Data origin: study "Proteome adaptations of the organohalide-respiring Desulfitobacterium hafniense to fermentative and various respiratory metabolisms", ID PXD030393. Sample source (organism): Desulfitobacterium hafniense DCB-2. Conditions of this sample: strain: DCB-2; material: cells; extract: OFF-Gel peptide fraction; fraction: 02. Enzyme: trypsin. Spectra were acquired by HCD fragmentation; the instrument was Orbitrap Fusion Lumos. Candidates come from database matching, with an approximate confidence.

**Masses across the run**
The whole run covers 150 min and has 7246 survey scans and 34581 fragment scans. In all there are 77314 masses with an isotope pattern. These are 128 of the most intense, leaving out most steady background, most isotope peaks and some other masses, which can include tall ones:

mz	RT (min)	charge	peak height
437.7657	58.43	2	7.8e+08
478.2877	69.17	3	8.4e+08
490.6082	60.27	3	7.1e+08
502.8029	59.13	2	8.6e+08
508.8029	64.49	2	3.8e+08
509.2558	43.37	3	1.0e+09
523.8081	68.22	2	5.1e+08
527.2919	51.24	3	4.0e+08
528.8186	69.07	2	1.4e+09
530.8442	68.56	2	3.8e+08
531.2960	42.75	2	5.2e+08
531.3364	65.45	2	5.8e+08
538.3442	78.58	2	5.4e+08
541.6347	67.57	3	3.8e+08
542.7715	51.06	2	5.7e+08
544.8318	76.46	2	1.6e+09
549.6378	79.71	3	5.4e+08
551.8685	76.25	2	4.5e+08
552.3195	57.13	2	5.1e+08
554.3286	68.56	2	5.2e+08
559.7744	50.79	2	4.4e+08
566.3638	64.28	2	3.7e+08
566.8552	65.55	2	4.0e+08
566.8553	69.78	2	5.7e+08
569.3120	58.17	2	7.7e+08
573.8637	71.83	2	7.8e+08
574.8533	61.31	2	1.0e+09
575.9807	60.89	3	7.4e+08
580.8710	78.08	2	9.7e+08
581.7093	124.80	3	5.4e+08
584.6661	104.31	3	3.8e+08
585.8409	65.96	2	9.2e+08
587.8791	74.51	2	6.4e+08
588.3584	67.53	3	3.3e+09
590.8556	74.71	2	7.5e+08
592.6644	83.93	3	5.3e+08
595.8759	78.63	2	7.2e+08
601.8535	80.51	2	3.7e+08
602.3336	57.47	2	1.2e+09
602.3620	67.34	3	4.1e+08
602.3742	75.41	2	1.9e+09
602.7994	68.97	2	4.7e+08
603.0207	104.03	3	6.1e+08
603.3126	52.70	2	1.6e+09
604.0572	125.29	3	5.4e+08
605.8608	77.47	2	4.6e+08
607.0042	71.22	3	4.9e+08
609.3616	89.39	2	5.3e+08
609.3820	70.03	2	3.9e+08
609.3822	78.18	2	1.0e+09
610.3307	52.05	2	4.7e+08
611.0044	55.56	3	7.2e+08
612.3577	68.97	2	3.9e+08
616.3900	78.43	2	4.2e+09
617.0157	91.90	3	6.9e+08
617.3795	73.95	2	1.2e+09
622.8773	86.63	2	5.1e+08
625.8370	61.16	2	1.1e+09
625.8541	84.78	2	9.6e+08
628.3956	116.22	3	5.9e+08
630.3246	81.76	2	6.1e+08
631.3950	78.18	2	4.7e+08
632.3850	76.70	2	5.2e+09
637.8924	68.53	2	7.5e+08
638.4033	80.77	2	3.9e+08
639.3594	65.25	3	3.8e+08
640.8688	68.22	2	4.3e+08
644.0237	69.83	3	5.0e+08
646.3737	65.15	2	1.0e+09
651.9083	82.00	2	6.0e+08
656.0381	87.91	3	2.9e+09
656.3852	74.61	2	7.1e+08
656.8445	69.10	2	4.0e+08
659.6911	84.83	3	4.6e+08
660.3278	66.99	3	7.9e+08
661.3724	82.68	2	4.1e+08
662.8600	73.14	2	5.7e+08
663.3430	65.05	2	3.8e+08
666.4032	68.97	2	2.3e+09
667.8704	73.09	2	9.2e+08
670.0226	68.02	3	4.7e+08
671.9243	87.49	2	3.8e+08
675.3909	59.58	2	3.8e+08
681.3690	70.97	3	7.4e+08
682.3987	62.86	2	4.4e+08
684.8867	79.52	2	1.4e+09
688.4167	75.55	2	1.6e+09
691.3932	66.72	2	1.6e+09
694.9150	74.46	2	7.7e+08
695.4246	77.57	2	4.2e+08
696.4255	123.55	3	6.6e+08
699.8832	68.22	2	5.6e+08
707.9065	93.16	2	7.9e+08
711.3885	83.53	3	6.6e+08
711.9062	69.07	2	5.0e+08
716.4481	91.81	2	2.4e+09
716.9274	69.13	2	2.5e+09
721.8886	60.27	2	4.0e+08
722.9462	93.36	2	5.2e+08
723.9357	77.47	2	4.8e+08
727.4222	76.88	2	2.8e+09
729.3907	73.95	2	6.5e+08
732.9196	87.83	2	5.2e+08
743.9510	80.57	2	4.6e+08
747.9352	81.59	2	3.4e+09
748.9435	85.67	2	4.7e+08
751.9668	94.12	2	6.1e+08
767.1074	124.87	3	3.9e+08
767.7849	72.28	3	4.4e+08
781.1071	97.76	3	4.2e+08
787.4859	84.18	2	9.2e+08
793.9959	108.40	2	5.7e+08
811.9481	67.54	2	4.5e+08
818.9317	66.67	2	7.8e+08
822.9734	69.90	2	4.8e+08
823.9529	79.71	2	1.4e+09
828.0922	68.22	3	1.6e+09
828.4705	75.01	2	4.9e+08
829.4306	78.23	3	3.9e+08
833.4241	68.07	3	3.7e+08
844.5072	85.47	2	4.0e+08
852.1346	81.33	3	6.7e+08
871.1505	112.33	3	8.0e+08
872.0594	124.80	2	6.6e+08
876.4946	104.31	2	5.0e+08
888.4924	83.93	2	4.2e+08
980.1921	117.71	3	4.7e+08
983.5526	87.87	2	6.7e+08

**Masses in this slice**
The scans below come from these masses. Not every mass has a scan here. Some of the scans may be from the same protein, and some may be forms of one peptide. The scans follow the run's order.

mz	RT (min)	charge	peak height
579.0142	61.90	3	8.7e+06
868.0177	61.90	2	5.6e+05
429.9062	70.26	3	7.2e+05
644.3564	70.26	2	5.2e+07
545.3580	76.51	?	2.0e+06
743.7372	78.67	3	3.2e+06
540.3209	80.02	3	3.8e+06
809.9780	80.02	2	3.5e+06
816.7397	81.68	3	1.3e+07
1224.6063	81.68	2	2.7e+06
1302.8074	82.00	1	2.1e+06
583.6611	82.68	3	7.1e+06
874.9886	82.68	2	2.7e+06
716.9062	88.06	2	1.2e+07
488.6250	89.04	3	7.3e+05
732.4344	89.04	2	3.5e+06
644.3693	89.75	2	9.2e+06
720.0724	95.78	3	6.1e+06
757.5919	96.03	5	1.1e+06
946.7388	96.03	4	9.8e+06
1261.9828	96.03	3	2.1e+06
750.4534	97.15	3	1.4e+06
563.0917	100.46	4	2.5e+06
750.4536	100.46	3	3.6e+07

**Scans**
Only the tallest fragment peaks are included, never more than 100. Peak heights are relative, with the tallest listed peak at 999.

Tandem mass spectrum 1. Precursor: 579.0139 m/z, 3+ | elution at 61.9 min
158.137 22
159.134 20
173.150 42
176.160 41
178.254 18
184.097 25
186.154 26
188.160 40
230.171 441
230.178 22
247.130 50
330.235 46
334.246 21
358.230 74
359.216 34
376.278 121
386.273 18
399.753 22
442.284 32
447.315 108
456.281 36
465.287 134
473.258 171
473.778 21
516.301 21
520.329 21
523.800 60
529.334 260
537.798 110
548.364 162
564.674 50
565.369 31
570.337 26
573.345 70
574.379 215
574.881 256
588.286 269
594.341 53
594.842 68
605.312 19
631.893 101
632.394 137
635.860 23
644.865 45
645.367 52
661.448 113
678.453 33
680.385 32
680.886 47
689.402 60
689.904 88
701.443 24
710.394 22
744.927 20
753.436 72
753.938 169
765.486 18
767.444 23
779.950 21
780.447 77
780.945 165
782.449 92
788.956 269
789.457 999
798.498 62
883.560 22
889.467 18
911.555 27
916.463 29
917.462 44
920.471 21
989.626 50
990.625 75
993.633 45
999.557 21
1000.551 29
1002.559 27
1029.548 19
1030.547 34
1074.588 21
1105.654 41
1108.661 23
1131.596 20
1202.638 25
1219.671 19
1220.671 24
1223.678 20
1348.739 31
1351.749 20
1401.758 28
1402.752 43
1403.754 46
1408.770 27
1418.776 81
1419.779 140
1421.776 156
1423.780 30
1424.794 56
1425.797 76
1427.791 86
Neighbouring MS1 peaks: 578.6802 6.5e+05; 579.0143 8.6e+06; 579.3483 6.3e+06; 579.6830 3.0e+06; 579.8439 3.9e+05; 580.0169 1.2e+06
Proposed peptides:
1) (tmt)-QDDK(tmt)ELTAK(tmt): 99%
Matched peaks:
230.17,tag ion
330.24,a1
358.23,b1
376.28,y1
447.32,y2
473.26,b2
537.80,b5++
548.36,y3
565.37,y6-H2O++
573.35,p-NH3+++
574.38,y6++
574.88,y6++ isotope
588.29,b3
594.34,b6++
594.84,b6++ isotope
631.89,y7++
632.39,y7++ isotope
635.86,b7-H2O++
644.87,b7++
645.37,b7++ isotope
661.45,y4
680.39,b8++
680.89,b8++ isotope
689.40,y8++
689.90,y8++ isotope
701.44,int. K(tmt)ELT
1074.59,b5

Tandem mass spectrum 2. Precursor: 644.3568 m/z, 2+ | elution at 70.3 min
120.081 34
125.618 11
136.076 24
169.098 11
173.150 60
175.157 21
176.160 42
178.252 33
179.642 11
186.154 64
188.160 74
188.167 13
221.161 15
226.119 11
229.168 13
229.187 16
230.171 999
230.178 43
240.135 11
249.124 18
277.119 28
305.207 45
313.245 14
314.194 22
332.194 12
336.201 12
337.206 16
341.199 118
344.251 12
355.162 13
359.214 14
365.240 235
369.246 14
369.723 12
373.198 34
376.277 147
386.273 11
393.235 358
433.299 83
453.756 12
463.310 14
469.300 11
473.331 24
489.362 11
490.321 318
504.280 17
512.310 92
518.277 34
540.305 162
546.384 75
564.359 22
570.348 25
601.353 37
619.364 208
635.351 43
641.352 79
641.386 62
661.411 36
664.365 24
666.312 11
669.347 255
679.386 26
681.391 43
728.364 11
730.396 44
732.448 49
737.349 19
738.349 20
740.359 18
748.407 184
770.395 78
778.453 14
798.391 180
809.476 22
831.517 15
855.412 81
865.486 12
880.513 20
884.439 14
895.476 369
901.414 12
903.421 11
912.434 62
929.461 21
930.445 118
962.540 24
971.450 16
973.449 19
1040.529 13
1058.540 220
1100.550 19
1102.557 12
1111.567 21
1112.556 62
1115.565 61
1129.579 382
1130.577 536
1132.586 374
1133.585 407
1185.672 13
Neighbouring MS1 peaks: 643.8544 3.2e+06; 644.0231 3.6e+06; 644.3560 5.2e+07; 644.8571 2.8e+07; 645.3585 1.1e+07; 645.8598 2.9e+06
Proposed peptides:
1) (tmt)-YFEEGGK(tmt): 99%
Matched peaks:
120.08,immonium F
136.08,immonium Y
230.17,tag ion
365.24,a1
376.28,y1
393.24,b1
433.30,y2
490.32,y3
512.31,a2
540.31,b2
601.35,y4-H2O
619.36,y4
635.35,p-H2O++
641.35,a3
669.35,b3
730.40,y5-H2O
748.41,y5
770.40,a4
798.39,b4
855.41,b5
884.44,a6
895.48,y6
912.43,b6

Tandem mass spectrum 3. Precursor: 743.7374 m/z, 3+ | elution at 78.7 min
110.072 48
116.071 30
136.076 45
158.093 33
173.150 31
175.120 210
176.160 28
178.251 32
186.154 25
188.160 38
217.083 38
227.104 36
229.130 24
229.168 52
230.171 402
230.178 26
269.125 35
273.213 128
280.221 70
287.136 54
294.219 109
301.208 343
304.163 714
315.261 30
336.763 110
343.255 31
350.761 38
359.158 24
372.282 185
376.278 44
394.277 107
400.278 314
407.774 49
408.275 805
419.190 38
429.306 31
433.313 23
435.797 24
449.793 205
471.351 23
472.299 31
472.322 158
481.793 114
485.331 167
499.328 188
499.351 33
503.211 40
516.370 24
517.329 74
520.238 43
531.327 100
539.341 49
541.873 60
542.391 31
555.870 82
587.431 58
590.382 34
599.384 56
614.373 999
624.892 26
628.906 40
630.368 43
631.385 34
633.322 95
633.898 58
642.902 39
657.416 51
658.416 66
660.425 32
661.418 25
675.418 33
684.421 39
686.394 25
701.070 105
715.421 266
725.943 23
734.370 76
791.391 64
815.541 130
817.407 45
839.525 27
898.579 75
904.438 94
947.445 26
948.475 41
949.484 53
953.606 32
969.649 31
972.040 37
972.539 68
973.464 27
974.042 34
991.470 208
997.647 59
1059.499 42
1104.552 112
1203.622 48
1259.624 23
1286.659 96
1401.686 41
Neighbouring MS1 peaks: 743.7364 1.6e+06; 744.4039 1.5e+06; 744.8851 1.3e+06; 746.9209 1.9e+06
Proposed peptides:
1) (tmt)-K(tmt)IDM(ox)VISSM(ox)TITDER: 99%
Matched peaks:
158.09,y1-NH3
175.12,y1
230.17,tag ion
287.14,y2-NH3
294.22,b1++
304.16,y2
350.76,b2++
408.28,b3++
419.19,y3
481.79,b4++
503.21,y4-NH3
520.24,y4
531.33,b5++
587.43,b1
631.39,b7++
633.32,y5
734.37,y6
815.54,b3
817.41,y7-CH4SO
898.58,b4-CH4SO
904.44,y8-CH4SO
991.47,y9-CH4SO
997.65,b5-CH4SO
1104.55,y10-CH4SO
1203.62,y11-CH4SO

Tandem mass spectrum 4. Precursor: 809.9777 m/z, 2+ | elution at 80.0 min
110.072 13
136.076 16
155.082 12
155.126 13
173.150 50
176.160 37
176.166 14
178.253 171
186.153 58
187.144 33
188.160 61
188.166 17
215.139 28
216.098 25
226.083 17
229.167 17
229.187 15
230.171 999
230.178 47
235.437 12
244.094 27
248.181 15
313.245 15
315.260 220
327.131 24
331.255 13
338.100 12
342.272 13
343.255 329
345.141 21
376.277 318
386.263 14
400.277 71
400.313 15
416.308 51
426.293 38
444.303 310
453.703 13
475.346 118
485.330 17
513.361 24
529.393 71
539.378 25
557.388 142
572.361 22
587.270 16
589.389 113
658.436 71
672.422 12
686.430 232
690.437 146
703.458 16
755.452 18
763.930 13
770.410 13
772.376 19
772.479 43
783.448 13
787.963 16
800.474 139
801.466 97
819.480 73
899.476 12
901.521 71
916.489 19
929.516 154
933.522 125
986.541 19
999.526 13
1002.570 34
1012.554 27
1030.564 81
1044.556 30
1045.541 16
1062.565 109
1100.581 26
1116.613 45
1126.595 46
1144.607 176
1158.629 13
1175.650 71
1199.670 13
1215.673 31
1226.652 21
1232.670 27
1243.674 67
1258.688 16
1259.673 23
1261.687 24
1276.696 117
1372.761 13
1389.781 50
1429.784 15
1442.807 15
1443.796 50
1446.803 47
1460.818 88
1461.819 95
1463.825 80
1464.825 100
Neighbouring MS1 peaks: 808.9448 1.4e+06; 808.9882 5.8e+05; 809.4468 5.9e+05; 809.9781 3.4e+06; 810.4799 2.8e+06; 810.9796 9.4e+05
Proposed peptides:
1) (tmt)-LTLENETNVK(tmt): 99%
Matched peaks:
187.14,int. TL-CO
215.14,int. TL
216.10,int. TN
226.08,int. EN-H2O
230.17,tag ion
244.09,int. EN
315.26,a1
327.13,int. NET-H2O
343.26,b1
345.14,int. NET
376.28,y1
416.31,a2
426.29,b2-H2O
444.30,b2
475.35,y2
529.39,a3
539.38,b3-H2O
557.39,b3
572.36,y3-NH3
589.39,y3
658.44,a4
672.42,y4-H2O
686.43,b4
690.44,y4
772.48,a5
783.45,b5-NH3
800.47,b5
801.47,p-NH3++
819.48,y5
901.52,a6
916.49,y6-NH3
929.52,b6
933.52,y6
1002.57,a7
1012.55,b7-H2O
1030.56,b7
1044.56,y7-H2O
1045.54,y7-NH3
1062.57,y7
1116.61,a8
1126.60,b8-H2O
1144.61,b8
1158.63,y8-NH3
1175.65,y8
1226.65,b9-NH3
1243.67,b9
1258.69,y9-H2O
1259.67,y9-NH3
1276.70,y9

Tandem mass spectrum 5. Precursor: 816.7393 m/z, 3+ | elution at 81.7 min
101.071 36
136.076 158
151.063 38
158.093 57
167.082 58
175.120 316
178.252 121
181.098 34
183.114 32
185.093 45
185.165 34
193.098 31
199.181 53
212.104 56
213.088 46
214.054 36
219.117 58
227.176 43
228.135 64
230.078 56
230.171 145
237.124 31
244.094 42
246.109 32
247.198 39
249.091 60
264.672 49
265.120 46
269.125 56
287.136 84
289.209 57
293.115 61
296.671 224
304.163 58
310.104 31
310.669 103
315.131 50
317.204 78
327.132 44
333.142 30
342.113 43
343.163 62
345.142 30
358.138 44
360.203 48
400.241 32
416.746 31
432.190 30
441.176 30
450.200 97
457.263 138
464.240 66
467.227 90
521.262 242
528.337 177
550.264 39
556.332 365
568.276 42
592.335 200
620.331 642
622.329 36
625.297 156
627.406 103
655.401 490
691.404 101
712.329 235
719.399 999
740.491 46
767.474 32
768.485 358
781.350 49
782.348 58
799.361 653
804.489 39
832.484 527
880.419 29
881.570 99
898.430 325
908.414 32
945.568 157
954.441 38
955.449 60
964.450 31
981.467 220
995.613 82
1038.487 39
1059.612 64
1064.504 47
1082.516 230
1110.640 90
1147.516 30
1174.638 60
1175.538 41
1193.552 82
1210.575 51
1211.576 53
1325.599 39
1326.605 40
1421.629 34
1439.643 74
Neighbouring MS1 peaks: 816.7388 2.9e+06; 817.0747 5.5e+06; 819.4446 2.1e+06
Proposed peptides:
1) (tmt)-SM(ox)GVVLLNDQTM(ox)VSSGTYER: 99%
Matched peaks:
101.07,immonium Q
136.08,immonium Y
158.09,y1-NH3
175.12,y1
199.18,int. LL-CO
227.18,int. LL
228.14,int. LN
230.08,int. ND
230.17,tag ion
237.12,int. TY-CO
244.09,int. DQ
246.11,int. SGT
249.09,int. TM(ox)
265.12,int. TY
287.14,y2-NH3
289.21,a1
293.12,int. YE
304.16,y2
317.20,b1
327.13,int. DQT-H2O
333.14,int. SSGT
343.16,int. LND
345.14,int. DQT
358.14,int. NDQ
400.24,b2-CH4SO
450.20,y3-NH3
457.26,b3-CH4SO
464.24,b2
467.23,y3
521.26,b3
550.26,y4-H2O
556.33,b4-CH4SO
568.28,y4
592.34,a4
620.33,b4
625.30,y5
655.40,b5-CH4SO
691.40,a5
712.33,y6
719.40,b5
768.49,b6-CH4SO
781.35,y7-H2O
799.36,y7
804.49,a6
832.48,b6
880.42,y8-H2O
881.57,b7-CH4SO
898.43,y8
945.57,b7
981.47,y9-CH4SO
995.61,b8-CH4SO
1059.61,b8
1082.52,y10-CH4SO
1110.64,b9-CH4SO
1174.64,b9
1210.58,y11-CH4SO
1211.58,y11-CH4SO isotope
1325.60,y12-CH4SO
1326.61,y12-CH4SO isotope
1439.64,y13-CH4SO

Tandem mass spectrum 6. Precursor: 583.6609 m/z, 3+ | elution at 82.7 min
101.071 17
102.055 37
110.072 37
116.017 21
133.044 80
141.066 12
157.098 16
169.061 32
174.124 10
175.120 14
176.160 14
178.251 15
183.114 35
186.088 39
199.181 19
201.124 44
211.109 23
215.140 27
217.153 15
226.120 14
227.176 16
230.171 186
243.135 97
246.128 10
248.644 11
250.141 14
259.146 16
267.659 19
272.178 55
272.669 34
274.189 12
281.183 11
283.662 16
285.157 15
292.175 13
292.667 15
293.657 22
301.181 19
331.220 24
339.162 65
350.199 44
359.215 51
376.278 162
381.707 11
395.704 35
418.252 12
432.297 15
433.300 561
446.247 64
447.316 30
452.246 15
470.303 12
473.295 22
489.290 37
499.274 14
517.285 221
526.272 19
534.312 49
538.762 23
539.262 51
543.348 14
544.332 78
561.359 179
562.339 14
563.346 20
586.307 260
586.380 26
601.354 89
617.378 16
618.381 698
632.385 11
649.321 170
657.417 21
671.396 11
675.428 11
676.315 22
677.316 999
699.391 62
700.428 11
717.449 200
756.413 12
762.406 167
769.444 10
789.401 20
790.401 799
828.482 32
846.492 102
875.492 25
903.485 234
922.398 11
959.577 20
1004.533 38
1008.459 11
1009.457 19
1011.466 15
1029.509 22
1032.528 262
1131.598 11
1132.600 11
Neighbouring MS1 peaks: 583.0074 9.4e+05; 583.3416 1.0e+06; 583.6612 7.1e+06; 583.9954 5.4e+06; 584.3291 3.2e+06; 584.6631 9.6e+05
Proposed peptides:
1) (tmt)-ESAC(cam)ILEVGQGK(tmt): 99%
Matched peaks:
101.07,immonium Q
102.06,immonium E
133.04,immonium C(cam)
157.10,int. VG
186.09,int. GQ
199.18,int. IL-CO
215.14,int. LE-CO
217.15,y2++
227.18,int. IL
230.17,tag ion
243.14,int. LE
272.67,y3-NH3++
281.18,y3++
285.16,int. VGQ
301.18,y4-NH3++
331.22,a1
359.22,b1
376.28,y1
418.25,a2
433.30,y2
446.25,b2
489.29,a3
499.27,b3-H2O
517.29,b3
543.35,y3-H2O
544.33,y3-NH3
561.36,y3
601.35,y4-NH3
618.38,y4
649.32,a4
677.32,b4
700.43,y5-NH3
717.45,y5
762.41,a5
790.40,b5
828.48,y6-H2O
846.49,y6
875.49,a6
903.49,b6
959.58,y7
1004.53,a7
1032.53,b7
1131.60,b8
1132.60,b8 isotope

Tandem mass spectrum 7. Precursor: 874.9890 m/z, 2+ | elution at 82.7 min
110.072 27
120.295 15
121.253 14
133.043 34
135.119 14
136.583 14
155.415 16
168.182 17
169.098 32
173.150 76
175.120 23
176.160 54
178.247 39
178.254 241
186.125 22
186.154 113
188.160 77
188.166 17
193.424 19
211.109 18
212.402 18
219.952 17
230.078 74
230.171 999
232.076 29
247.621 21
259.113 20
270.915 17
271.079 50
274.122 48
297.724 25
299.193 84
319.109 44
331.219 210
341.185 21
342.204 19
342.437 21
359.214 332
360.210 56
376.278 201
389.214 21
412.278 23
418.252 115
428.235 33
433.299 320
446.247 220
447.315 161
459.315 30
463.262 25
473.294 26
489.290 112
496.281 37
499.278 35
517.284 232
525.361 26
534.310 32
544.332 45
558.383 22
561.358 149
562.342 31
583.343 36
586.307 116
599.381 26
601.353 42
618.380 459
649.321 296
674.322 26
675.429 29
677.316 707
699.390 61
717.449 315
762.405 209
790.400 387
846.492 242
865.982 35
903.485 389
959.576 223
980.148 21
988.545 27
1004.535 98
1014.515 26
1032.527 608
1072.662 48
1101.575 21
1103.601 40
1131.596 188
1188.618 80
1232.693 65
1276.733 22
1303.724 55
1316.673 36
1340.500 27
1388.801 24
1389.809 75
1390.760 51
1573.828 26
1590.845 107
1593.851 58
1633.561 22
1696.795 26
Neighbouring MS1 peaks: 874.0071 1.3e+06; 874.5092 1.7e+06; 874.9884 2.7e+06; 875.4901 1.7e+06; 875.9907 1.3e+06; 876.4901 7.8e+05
The same neutral mass as scan 6, in a different charge state and at about the same time. The peaks in common include that scan's b8, y1, y2, y3, y4, y5, y6 and y7.
Proposed peptides:
1) (tmt)-ESAC(cam)ILEVGQGK(tmt): 99%
Matched peaks:
133.04,immonium C(cam)
230.17,tag ion
232.08,int. AC(cam)
274.12,int. C(cam)I
319.11,int. SAC(cam)
331.22,a1
342.20,int. LEV
359.21,b1
376.28,y1
418.25,a2
428.24,b2-H2O
433.30,y2
446.25,b2
489.29,a3
499.28,b3-H2O
517.28,b3
544.33,y3-NH3
561.36,y3
601.35,y4-NH3
618.38,y4
649.32,a4
677.32,b4
717.45,y5
762.41,a5
790.40,b5
846.49,y6
865.98,p-H2O++
903.49,b6
959.58,y7
1004.54,a7
1014.52,b7-H2O
1032.53,b7
1072.66,y8
1103.60,a8
1131.60,b8
1188.62,b9
1232.69,y9
1303.72,y10
1316.67,b10
1390.76,y11

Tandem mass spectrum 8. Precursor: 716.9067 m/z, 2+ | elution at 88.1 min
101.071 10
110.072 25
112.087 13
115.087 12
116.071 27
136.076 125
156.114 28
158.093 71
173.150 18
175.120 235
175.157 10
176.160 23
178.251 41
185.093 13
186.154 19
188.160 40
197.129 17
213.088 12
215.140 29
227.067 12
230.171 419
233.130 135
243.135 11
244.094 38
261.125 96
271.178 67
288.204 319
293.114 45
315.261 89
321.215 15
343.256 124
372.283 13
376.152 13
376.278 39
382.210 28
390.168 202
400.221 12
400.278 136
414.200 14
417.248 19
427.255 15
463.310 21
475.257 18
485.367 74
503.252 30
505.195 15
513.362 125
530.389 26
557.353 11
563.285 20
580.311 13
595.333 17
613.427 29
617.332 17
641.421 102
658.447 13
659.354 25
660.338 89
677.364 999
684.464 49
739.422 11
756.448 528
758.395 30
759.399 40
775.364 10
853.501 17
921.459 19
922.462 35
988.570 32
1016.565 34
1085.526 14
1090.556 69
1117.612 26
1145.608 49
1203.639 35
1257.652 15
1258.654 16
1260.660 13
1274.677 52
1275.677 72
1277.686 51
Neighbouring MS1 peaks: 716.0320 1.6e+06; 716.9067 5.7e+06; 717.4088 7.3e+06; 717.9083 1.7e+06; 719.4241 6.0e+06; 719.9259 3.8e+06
Proposed peptides:
1) (tmt)-LGLQDPYEIR: 99%
Matched peaks:
101.07,immonium Q
112.09,immonium R-NH3
136.08,immonium Y
158.09,y1-NH3
175.12,y1
185.09,int. DP-CO
213.09,int. DP
215.14,int. EI-CO
230.17,tag ion
233.13,int. PY-CO
243.14,int. EI
244.09,int. QD
261.13,int. PY
271.18,y2-NH3
288.20,y2
293.11,int. YE
315.26,a1
343.26,b1
372.28,a2
376.15,int. DPY
390.17,int. PYE
400.22,y3-NH3
400.28,b2
414.20,int. GLQD
417.25,y3
485.37,a3
503.25,int. PYEI
505.20,int. DPYE
513.36,b3
563.29,y4-NH3
580.31,y4
613.43,a4
641.42,b4
659.35,y5-H2O
660.34,y5-NH3
677.36,y5
739.42,b5-NH3
756.45,b5
775.36,y6-NH3
853.50,b6
988.57,a7
1016.57,b7
1090.56,y9
1117.61,a8
1145.61,b8

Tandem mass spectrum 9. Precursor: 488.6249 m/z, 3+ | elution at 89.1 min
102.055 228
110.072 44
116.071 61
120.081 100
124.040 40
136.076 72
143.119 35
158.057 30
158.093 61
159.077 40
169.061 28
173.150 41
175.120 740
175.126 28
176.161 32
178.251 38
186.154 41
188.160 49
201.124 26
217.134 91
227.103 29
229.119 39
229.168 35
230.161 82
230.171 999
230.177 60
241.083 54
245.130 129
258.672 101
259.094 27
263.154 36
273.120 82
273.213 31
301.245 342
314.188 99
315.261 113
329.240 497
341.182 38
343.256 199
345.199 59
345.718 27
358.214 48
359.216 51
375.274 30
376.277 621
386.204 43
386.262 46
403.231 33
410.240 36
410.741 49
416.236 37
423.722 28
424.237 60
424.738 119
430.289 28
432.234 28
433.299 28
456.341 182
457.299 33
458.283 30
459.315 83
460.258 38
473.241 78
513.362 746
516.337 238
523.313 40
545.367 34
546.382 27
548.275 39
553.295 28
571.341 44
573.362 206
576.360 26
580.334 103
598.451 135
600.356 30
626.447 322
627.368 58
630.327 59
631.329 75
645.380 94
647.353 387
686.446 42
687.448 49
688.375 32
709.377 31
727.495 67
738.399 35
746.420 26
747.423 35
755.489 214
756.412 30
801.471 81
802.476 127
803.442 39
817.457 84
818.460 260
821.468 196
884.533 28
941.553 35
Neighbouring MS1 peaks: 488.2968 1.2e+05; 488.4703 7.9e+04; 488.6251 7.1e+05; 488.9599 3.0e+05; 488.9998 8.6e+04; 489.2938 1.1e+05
Proposed peptides:
1) (tmt)-LLGLEEGM(ox)K(tmt): 99%
Matched peaks:
102.06,immonium E
230.17,tag ion
315.26,a1
343.26,b1
376.28,y1
456.34,b2
459.32,y2-CH4SO
513.36,b3
516.34,y3-CH4SO
523.31,y2
580.33,y3
598.45,a4
626.45,b4
645.38,y4-CH4SO
709.38,y4
727.50,a5
755.49,b5
884.53,b6
941.55,b7

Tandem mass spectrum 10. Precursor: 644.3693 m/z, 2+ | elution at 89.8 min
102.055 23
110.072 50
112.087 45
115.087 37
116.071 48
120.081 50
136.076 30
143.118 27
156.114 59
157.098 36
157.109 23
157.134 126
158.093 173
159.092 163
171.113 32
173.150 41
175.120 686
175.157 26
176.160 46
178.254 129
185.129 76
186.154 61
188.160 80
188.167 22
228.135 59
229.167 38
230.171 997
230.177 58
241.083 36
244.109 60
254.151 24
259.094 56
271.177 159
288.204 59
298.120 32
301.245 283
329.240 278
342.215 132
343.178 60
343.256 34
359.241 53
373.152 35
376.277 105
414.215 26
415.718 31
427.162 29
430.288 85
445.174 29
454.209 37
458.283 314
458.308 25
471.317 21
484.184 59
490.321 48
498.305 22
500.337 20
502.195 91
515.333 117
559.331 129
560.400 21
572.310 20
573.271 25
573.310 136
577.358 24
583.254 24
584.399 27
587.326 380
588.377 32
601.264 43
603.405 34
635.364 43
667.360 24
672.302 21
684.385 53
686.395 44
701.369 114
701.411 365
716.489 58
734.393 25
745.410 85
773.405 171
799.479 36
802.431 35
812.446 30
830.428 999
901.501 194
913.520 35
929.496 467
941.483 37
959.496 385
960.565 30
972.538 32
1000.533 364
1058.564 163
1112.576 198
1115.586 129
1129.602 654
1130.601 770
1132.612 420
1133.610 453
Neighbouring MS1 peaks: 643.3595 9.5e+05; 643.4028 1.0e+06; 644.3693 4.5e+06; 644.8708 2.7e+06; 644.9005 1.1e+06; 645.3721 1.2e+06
Proposed peptides:
1) (tmt)-VEEWGVALR: 99%
Matched peaks:
102.06,immonium E
112.09,immonium R-NH3
143.12,int. VA-CO
157.10,int. GV
157.11,y1-H2O
157.13,int. AL-CO
158.09,y1-NH3
159.09,immonium W
171.11,int. VA
175.12,y1
185.13,int. AL
228.14,int. GVA
230.17,tag ion
241.08,int. EE-H2O
244.11,int. WG
259.09,int. EE
271.18,y2-NH3
288.20,y2
301.25,a1
329.24,b1
342.22,y3-NH3
343.18,int. WGV
359.24,y3
373.15,int. EWG
414.22,int. WGVA
427.16,int. EEW-H2O
430.29,a2
445.17,int. EEW
458.28,b2
458.31,y4
498.31,y5-NH3
502.20,int. EEWG
515.33,y5
559.33,a3
587.33,b3
635.36,p-H2O++
684.39,y6-NH3
701.41,y6
745.41,a4
773.41,b4
802.43,a5
812.45,y7-H2O
830.43,b5
901.50,a6
929.50,b6
941.48,y8-H2O
959.50,y8
972.54,a7
1000.53,b7

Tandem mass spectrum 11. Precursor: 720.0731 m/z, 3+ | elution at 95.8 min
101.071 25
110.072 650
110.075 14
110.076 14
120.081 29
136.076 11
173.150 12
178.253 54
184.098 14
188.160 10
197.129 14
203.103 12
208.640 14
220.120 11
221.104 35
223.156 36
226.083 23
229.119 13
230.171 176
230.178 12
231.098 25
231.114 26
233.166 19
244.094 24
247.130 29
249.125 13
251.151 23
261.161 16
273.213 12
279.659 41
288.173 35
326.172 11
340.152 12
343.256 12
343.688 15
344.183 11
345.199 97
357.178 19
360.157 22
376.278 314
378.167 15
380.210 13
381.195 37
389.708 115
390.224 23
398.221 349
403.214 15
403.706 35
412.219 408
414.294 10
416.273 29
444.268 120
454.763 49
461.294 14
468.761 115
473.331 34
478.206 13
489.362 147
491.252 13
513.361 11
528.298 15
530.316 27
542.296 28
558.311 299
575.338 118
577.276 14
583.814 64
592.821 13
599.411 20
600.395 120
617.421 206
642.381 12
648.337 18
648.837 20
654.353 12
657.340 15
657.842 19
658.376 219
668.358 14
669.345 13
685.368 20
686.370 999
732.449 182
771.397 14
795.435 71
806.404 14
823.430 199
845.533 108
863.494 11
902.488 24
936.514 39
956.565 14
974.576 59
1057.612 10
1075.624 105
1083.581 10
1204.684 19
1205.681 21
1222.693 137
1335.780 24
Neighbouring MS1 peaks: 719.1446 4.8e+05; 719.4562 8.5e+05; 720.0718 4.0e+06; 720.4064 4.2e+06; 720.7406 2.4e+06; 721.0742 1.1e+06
Proposed peptides:
1) (tmt)-DVNQHIFTELDQIK(tmt): 99%
Matched peaks:
101.07,immonium Q
110.07,immonium H
120.08,immonium F
203.10,int. TE-CO
223.16,int. HI-CO
229.12,int. LD
230.17,tag ion
231.10,int. TE
231.11,int. FT-H2O
233.17,int. IF-CO
244.09,int. DQ
249.13,int. FT
251.15,int. HI
261.16,int. IF
326.17,int. TEL-H2O
344.18,int. TEL
345.20,b1
357.18,int. LDQ
360.16,int. FTE-H2O
376.28,y1
378.17,int. FTE
398.22,int. HIF
403.21,b5-H2O++
403.71,b5-NH3++
412.22,b5++
416.27,a2
444.27,b2
468.76,b6++
489.36,y2
491.25,int. IFTE
530.32,a3
542.30,b7++
558.31,b3
583.81,b8-H2O++
592.82,b8++
599.41,y3-H2O
600.40,y3-NH3
617.42,y3
648.34,b9-H2O++
648.84,b9-H2O++ isotope
657.34,b9++
657.84,b9++ isotope
658.38,a4
668.36,b4-H2O
669.35,b4-NH3
686.37,b4
732.45,y4
771.40,b11++
795.44,a5
806.40,b5-NH3
823.43,b5
845.53,y5
936.51,b6
956.57,y6-H2O
974.58,y6
1057.61,y7-H2O
1075.62,y7
1083.58,b7
1204.68,y8-H2O
1205.68,y8-H2O isotope
1222.69,y8
1335.78,y9

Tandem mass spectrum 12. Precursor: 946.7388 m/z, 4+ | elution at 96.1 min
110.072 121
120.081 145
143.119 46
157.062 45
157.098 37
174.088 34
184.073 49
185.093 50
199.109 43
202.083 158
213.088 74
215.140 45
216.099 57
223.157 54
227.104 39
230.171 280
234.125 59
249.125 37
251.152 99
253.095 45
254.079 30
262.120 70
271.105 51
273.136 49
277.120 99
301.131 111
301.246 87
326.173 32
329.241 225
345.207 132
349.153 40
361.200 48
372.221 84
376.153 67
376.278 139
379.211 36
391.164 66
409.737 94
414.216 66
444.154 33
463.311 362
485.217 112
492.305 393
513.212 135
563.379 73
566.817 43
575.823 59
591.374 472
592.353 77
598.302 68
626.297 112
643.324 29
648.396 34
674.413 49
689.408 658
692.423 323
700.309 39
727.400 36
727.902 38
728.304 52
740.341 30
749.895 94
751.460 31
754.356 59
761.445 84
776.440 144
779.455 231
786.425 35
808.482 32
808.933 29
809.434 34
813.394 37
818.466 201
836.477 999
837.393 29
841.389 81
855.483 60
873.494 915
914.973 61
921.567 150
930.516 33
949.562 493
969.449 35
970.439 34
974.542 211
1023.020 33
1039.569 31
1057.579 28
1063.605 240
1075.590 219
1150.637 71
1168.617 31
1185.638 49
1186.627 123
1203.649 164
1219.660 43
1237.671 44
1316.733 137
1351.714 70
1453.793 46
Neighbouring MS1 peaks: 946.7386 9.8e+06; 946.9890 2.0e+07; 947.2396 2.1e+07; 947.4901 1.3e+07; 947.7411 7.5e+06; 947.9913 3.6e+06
Proposed peptides:
1) (tmt)-VYVTSGINSSNFEITNPDYHLQTTPSPESK(tmt): 99%
Matched peaks:
110.07,immonium H
120.08,immonium F
157.10,int. PS-CO
174.09,int. NS-CO
184.07,int. NS-H2O
185.09,int. PS
199.11,int. TP
202.08,int. NS
213.09,int. PD
215.14,int. IT
216.10,int. TN
223.16,y2-H2O++
227.10,int. PE
230.17,tag ion
234.13,int. NF-CO
249.13,int. FE-CO
251.15,int. HL
262.12,int. NF
273.14,int. YH-CO
277.12,int. FE
301.13,int. YH
301.25,a1
329.24,b1
345.21,y4++
349.15,int. SNF
376.15,int. PDY
376.28,y1
379.21,int. HLQ
391.16,int. NFE
414.22,int. YHL
463.31,y2
492.31,b2
513.21,int. PDYH
563.38,a3
591.37,b3
592.35,y3
626.30,int. PDYHL
674.41,b4-H2O
689.41,y4
692.42,b4
727.40,y11++
727.90,y11++ isotope
751.46,a5
754.36,int. PDYHLQ
761.45,b5-H2O
776.44,y5
779.46,b5
808.48,a6
808.93,y12++
809.43,y12++ isotope
818.47,b6-H2O
836.48,b6
855.48,y6-H2O
873.49,y6
914.97,y14++
921.57,a7
949.56,b7
974.54,y7
1057.58,y8-H2O
1063.61,b8
1075.59,y8
1150.64,b9
1185.64,y9-H2O
1186.63,y9-NH3
1203.65,y9
1219.66,b10-H2O
1237.67,b10
1316.73,y10
1351.71,b11
1453.79,y11

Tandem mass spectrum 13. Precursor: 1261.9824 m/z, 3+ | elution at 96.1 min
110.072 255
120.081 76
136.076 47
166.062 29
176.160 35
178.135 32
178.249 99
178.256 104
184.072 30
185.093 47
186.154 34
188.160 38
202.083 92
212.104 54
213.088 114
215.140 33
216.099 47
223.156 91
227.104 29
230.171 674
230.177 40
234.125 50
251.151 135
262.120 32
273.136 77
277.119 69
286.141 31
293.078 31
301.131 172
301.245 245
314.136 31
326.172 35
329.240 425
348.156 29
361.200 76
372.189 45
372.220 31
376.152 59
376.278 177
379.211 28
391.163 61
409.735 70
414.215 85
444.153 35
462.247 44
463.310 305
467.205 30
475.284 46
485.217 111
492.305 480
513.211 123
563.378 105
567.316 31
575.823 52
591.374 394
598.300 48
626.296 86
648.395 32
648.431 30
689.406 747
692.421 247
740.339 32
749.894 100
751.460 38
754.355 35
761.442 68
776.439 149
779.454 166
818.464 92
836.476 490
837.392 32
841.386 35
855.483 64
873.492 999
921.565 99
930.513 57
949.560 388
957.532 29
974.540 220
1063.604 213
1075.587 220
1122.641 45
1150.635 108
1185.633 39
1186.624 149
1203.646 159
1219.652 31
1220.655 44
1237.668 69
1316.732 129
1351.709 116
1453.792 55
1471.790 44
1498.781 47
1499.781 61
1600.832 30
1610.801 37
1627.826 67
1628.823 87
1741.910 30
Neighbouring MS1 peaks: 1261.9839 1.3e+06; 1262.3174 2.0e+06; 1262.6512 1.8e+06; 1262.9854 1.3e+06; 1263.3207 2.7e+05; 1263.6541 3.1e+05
The same neutral mass as scan 12, in a different charge state and at about the same time. Recurring here: scan 12's y4, y5, y6, y7, y8, y9, y10 and y11.
Proposed peptides:
1) (tmt)-VYVTSGINSSNFEITNPDYHLQTTPSPESK(tmt): 99%
Matched peaks:
110.07,immonium H
120.08,immonium F
136.08,immonium Y
184.07,int. NS-H2O
185.09,int. PS
202.08,int. NS
212.10,int. NP
213.09,int. PD
215.14,int. IT
216.10,int. TN
223.16,y2-H2O++
227.10,int. PE
230.17,tag ion
234.13,int. NF-CO
251.15,int. HL
262.12,int. NF
273.14,int. YH-CO
277.12,int. FE
286.14,int. TPS
301.13,int. YH
301.25,a1
314.14,int. SPE
329.24,b1
372.19,int. SGIN
376.15,int. PDY
376.28,y1
379.21,int. HLQ
391.16,int. NFE
414.22,int. YHL
463.31,y2
492.31,b2
513.21,int. PDYH
563.38,a3
591.37,b3
626.30,int. PDYHL
689.41,y4
692.42,b4
751.46,a5
754.36,int. PDYHLQ
761.44,b5-H2O
776.44,y5
779.45,b5
818.46,b6-H2O
836.48,b6
855.48,y6-H2O
873.49,y6
921.57,a7
949.56,b7
974.54,y7
1063.60,b8
1075.59,y8
1122.64,a9
1150.64,b9
1185.63,y9-H2O
1186.62,y9-NH3
1203.65,y9
1219.65,b10-H2O
1220.66,b10-H2O isotope
1237.67,b10
1316.73,y10
1351.71,b11
1453.79,y11
1498.78,b12
1499.78,b12 isotope
1610.80,b13-NH3
1627.83,b13
1628.82,b13 isotope

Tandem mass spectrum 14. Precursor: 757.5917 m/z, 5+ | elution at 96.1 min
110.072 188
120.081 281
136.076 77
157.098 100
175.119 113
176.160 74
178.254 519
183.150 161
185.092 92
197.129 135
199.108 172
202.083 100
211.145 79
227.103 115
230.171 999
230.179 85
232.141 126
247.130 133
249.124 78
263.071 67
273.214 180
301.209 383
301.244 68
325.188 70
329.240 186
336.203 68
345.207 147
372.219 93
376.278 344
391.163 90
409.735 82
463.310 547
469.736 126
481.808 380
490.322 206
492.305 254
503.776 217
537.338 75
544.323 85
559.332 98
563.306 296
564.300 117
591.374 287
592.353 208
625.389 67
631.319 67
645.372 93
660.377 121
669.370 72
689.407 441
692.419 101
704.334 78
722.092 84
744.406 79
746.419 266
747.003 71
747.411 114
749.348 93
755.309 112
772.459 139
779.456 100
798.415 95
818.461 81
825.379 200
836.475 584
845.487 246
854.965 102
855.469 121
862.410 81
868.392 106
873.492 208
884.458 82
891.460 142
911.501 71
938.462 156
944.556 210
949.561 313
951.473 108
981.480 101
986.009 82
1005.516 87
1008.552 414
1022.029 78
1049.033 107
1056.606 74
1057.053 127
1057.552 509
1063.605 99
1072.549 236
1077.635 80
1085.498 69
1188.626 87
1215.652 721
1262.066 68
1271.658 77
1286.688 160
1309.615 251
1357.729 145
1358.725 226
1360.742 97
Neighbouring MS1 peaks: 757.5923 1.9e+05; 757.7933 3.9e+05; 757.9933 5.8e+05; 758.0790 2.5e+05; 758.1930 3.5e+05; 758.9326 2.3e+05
The same neutral mass as scan 13, at another charge and at about the same time. The peaks in common include that scan's b5, b6, b7, b8, y1, y2, y4 and y6.
Proposed peptides:
1) (tmt)-VYVTSGINSSNFEITNPDYHLQTTPSPESK(tmt): 90%
Matched peaks:
110.07,immonium H
120.08,immonium F
136.08,immonium Y
230.17,tag ion
301.24,a1
329.24,b1
336.20,y4-H2O++
345.21,y4++
376.28,y1
391.16,int. NFE
463.31,y2
492.31,b2
591.37,b3
592.35,y3
689.41,y4
692.42,b4
779.46,b5
818.46,b6-H2O
836.48,b6
873.49,y6
949.56,b7
1063.61,b8

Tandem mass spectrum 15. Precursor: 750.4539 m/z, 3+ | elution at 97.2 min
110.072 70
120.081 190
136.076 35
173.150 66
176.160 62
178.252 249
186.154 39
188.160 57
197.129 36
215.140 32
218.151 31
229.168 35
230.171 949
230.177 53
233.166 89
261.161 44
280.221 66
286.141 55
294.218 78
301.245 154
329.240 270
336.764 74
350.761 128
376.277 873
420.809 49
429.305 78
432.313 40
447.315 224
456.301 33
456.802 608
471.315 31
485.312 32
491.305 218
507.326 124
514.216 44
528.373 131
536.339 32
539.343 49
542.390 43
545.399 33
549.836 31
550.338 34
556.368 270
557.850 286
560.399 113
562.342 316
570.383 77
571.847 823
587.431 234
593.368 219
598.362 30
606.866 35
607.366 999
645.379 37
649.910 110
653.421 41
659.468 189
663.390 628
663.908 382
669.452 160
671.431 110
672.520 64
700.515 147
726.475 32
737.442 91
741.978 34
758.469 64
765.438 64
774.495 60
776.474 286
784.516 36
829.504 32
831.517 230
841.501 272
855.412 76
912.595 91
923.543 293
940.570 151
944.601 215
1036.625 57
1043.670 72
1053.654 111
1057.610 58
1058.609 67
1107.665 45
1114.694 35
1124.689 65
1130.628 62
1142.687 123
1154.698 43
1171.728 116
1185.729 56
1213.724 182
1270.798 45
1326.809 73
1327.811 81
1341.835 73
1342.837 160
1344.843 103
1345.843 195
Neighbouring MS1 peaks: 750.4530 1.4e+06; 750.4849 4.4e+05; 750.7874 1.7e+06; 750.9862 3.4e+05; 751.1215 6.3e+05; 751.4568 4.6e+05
Proposed peptides:
1) (tmt)-K(tmt)IPDTEAIFITADK(tmt): 99%
Matched peaks:
120.08,immonium F
197.13,int. IT-H2O
215.14,int. IT
230.17,tag ion
233.17,int. IF-CO
261.16,int. IF
294.22,b1++
350.76,b2++
376.28,y1
456.80,b4++
491.31,y2
507.33,b5++
514.22,int. PDTEA
562.34,y3
571.85,b6++
587.43,b1
598.36,b7-H2O++
607.37,b7++
645.38,y4-H2O
663.39,y4
663.91,b8++
672.52,a2
700.52,b2
737.44,b9++
758.47,y5-H2O
776.47,y5
912.60,b4
923.54,y6
1036.63,y7
1107.67,y8
1114.69,a6
1142.69,b6
1185.73,a7
1213.72,b7
1326.81,b8
1327.81,b8 isotope

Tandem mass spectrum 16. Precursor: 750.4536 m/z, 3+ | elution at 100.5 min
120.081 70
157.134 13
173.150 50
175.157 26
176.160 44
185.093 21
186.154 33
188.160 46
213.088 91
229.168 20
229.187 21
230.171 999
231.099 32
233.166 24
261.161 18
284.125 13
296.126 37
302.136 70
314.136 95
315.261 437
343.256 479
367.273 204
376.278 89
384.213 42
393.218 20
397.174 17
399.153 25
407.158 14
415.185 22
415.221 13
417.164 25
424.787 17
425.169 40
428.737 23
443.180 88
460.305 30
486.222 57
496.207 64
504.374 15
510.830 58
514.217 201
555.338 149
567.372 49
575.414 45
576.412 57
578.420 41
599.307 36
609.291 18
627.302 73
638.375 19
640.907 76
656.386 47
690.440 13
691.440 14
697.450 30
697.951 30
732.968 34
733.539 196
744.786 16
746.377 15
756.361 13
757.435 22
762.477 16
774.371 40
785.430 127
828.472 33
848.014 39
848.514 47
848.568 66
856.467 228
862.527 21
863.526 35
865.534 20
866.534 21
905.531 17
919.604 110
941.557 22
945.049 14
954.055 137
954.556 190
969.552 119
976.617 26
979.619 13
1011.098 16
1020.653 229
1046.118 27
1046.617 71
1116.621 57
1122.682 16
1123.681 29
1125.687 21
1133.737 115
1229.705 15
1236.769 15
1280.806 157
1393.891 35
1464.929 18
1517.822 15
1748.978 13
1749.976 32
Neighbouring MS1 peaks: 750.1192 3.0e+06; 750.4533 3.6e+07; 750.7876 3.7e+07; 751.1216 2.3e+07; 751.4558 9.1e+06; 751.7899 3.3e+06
Proposed peptides:
1) (tmt)-IPDTEAIFITADK(tmt)K(tmt): 99%
Matched peaks:
120.08,immonium F
185.09,int. PD-CO
213.09,int. PD
230.17,tag ion
231.10,int. TE
233.17,int. IF-CO
261.16,int. IF
284.13,int. TEA-H2O
296.13,int. PDT-H2O
302.14,int. TEA
314.14,int. PDT
315.26,a1
343.26,b1
367.27,y2++
376.28,y1
415.22,int. TEAI
417.16,int. DTEA
424.79,y3++
443.18,int. PDTE
460.31,y4++
510.83,y5++
514.22,int. PDTEA
555.34,b3
567.37,y6++
627.30,int. PDTEAI
638.38,b4-H2O
640.91,y7++
656.39,b4
697.45,y8++
697.95,y8++ isotope
732.97,y9++
733.54,y2
744.79,p-NH3+++
757.44,a5
785.43,b5
828.47,a6
848.01,y11++
848.51,y11++ isotope
848.57,y3
856.47,b6
905.53,y12++
919.60,y4
941.56,a7
945.05,y13-H2O++
954.06,y13++
954.56,y13++ isotope
969.55,b7
1020.65,y5
1116.62,b8
1133.74,y6
1229.71,b9
1280.81,y7
1393.89,y8
1464.93,y9

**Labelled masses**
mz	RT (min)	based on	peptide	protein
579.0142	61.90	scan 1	(tmt)-QDDK(tmt)ELTAK(tmt)	Extracellular solute-binding protein family 3 (B8FRQ2)
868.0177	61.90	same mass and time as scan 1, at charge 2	(tmt)-QDDK(tmt)ELTAK(tmt)	Extracellular solute-binding protein family 3 (B8FRQ2)
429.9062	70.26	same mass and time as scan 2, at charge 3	(tmt)-YFEEGGK(tmt)	FAD:protein FMN transferase (B8FP31)
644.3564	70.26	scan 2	(tmt)-YFEEGGK(tmt)	FAD:protein FMN transferase (B8FP31)
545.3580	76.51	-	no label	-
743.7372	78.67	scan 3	(tmt)-K(tmt)IDM(ox)VISSM(ox)TITDER	Extracellular solute-binding protein family 3 (B8FRQ2)
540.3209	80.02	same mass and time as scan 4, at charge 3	(tmt)-LTLENETNVK(tmt)	Uncharacterized protein (B8FWL0)
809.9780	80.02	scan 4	(tmt)-LTLENETNVK(tmt)	Uncharacterized protein (B8FWL0)
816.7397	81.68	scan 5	(tmt)-SM(ox)GVVLLNDQTM(ox)VSSGTYER	FAD:protein FMN transferase (B8FP31)
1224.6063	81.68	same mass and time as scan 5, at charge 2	(tmt)-SM(ox)GVVLLNDQTM(ox)VSSGTYER	FAD:protein FMN transferase (B8FP31)
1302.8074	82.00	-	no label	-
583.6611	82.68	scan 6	(tmt)-ESAC(cam)ILEVGQGK(tmt)	Extracellular solute-binding protein family 3 (B8FRQ2)
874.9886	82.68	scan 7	(tmt)-ESAC(cam)ILEVGQGK(tmt)	Extracellular solute-binding protein family 3 (B8FRQ2)
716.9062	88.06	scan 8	(tmt)-LGLQDPYEIR	FAD:protein FMN transferase (B8FP31)
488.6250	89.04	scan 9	(tmt)-LLGLEEGM(ox)K(tmt)	FAD:protein FMN transferase (B8FP31)
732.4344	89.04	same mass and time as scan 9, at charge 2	(tmt)-LLGLEEGM(ox)K(tmt)	FAD:protein FMN transferase (B8FP31)
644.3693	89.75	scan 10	(tmt)-VEEWGVALR	Extracellular solute-binding protein family 3 (B8FRQ2)
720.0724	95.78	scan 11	(tmt)-DVNQHIFTELDQIK(tmt)	Uncharacterized protein (B8FWL0)
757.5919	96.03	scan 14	(tmt)-VYVTSGINSSNFEITNPDYHLQTTPSPESK(tmt)	FAD:protein FMN transferase (B8FP31)
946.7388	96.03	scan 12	(tmt)-VYVTSGINSSNFEITNPDYHLQTTPSPESK(tmt)	FAD:protein FMN transferase (B8FP31)
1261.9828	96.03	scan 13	(tmt)-VYVTSGINSSNFEITNPDYHLQTTPSPESK(tmt)	FAD:protein FMN transferase (B8FP31)
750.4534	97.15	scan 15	(tmt)-K(tmt)IPDTEAIFITADK(tmt)	FAD:protein FMN transferase (B8FP31)
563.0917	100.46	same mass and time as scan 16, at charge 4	(tmt)-IPDTEAIFITADK(tmt)K(tmt)	FAD:protein FMN transferase (B8FP31)
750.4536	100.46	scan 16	(tmt)-IPDTEAIFITADK(tmt)K(tmt)	FAD:protein FMN transferase (B8FP31)

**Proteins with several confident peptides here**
- Scans 1, 3, 6, 7 and 10: 4 peptides of Extracellular solute-binding protein family 3 (Dhaf_3796, B8FRQ2). These scans cover residues 102-116, 181-192 and 225-242 of its 281 residues.
- Scans 2, 5, 8, 9, 12, 13, 14, 15 and 16: 7 peptides of FAD:protein FMN transferase (Dhaf_1504, B8FP31). These scans cover residues 232-241, 244-270, 310-318 and 322-366 of its 366 residues.
- Scans 4 and 11: 2 peptides of Uncharacterized protein (Dhaf_4507, B8FWL0). These scans cover residues 84-93 and 106-119 of its 136 residues.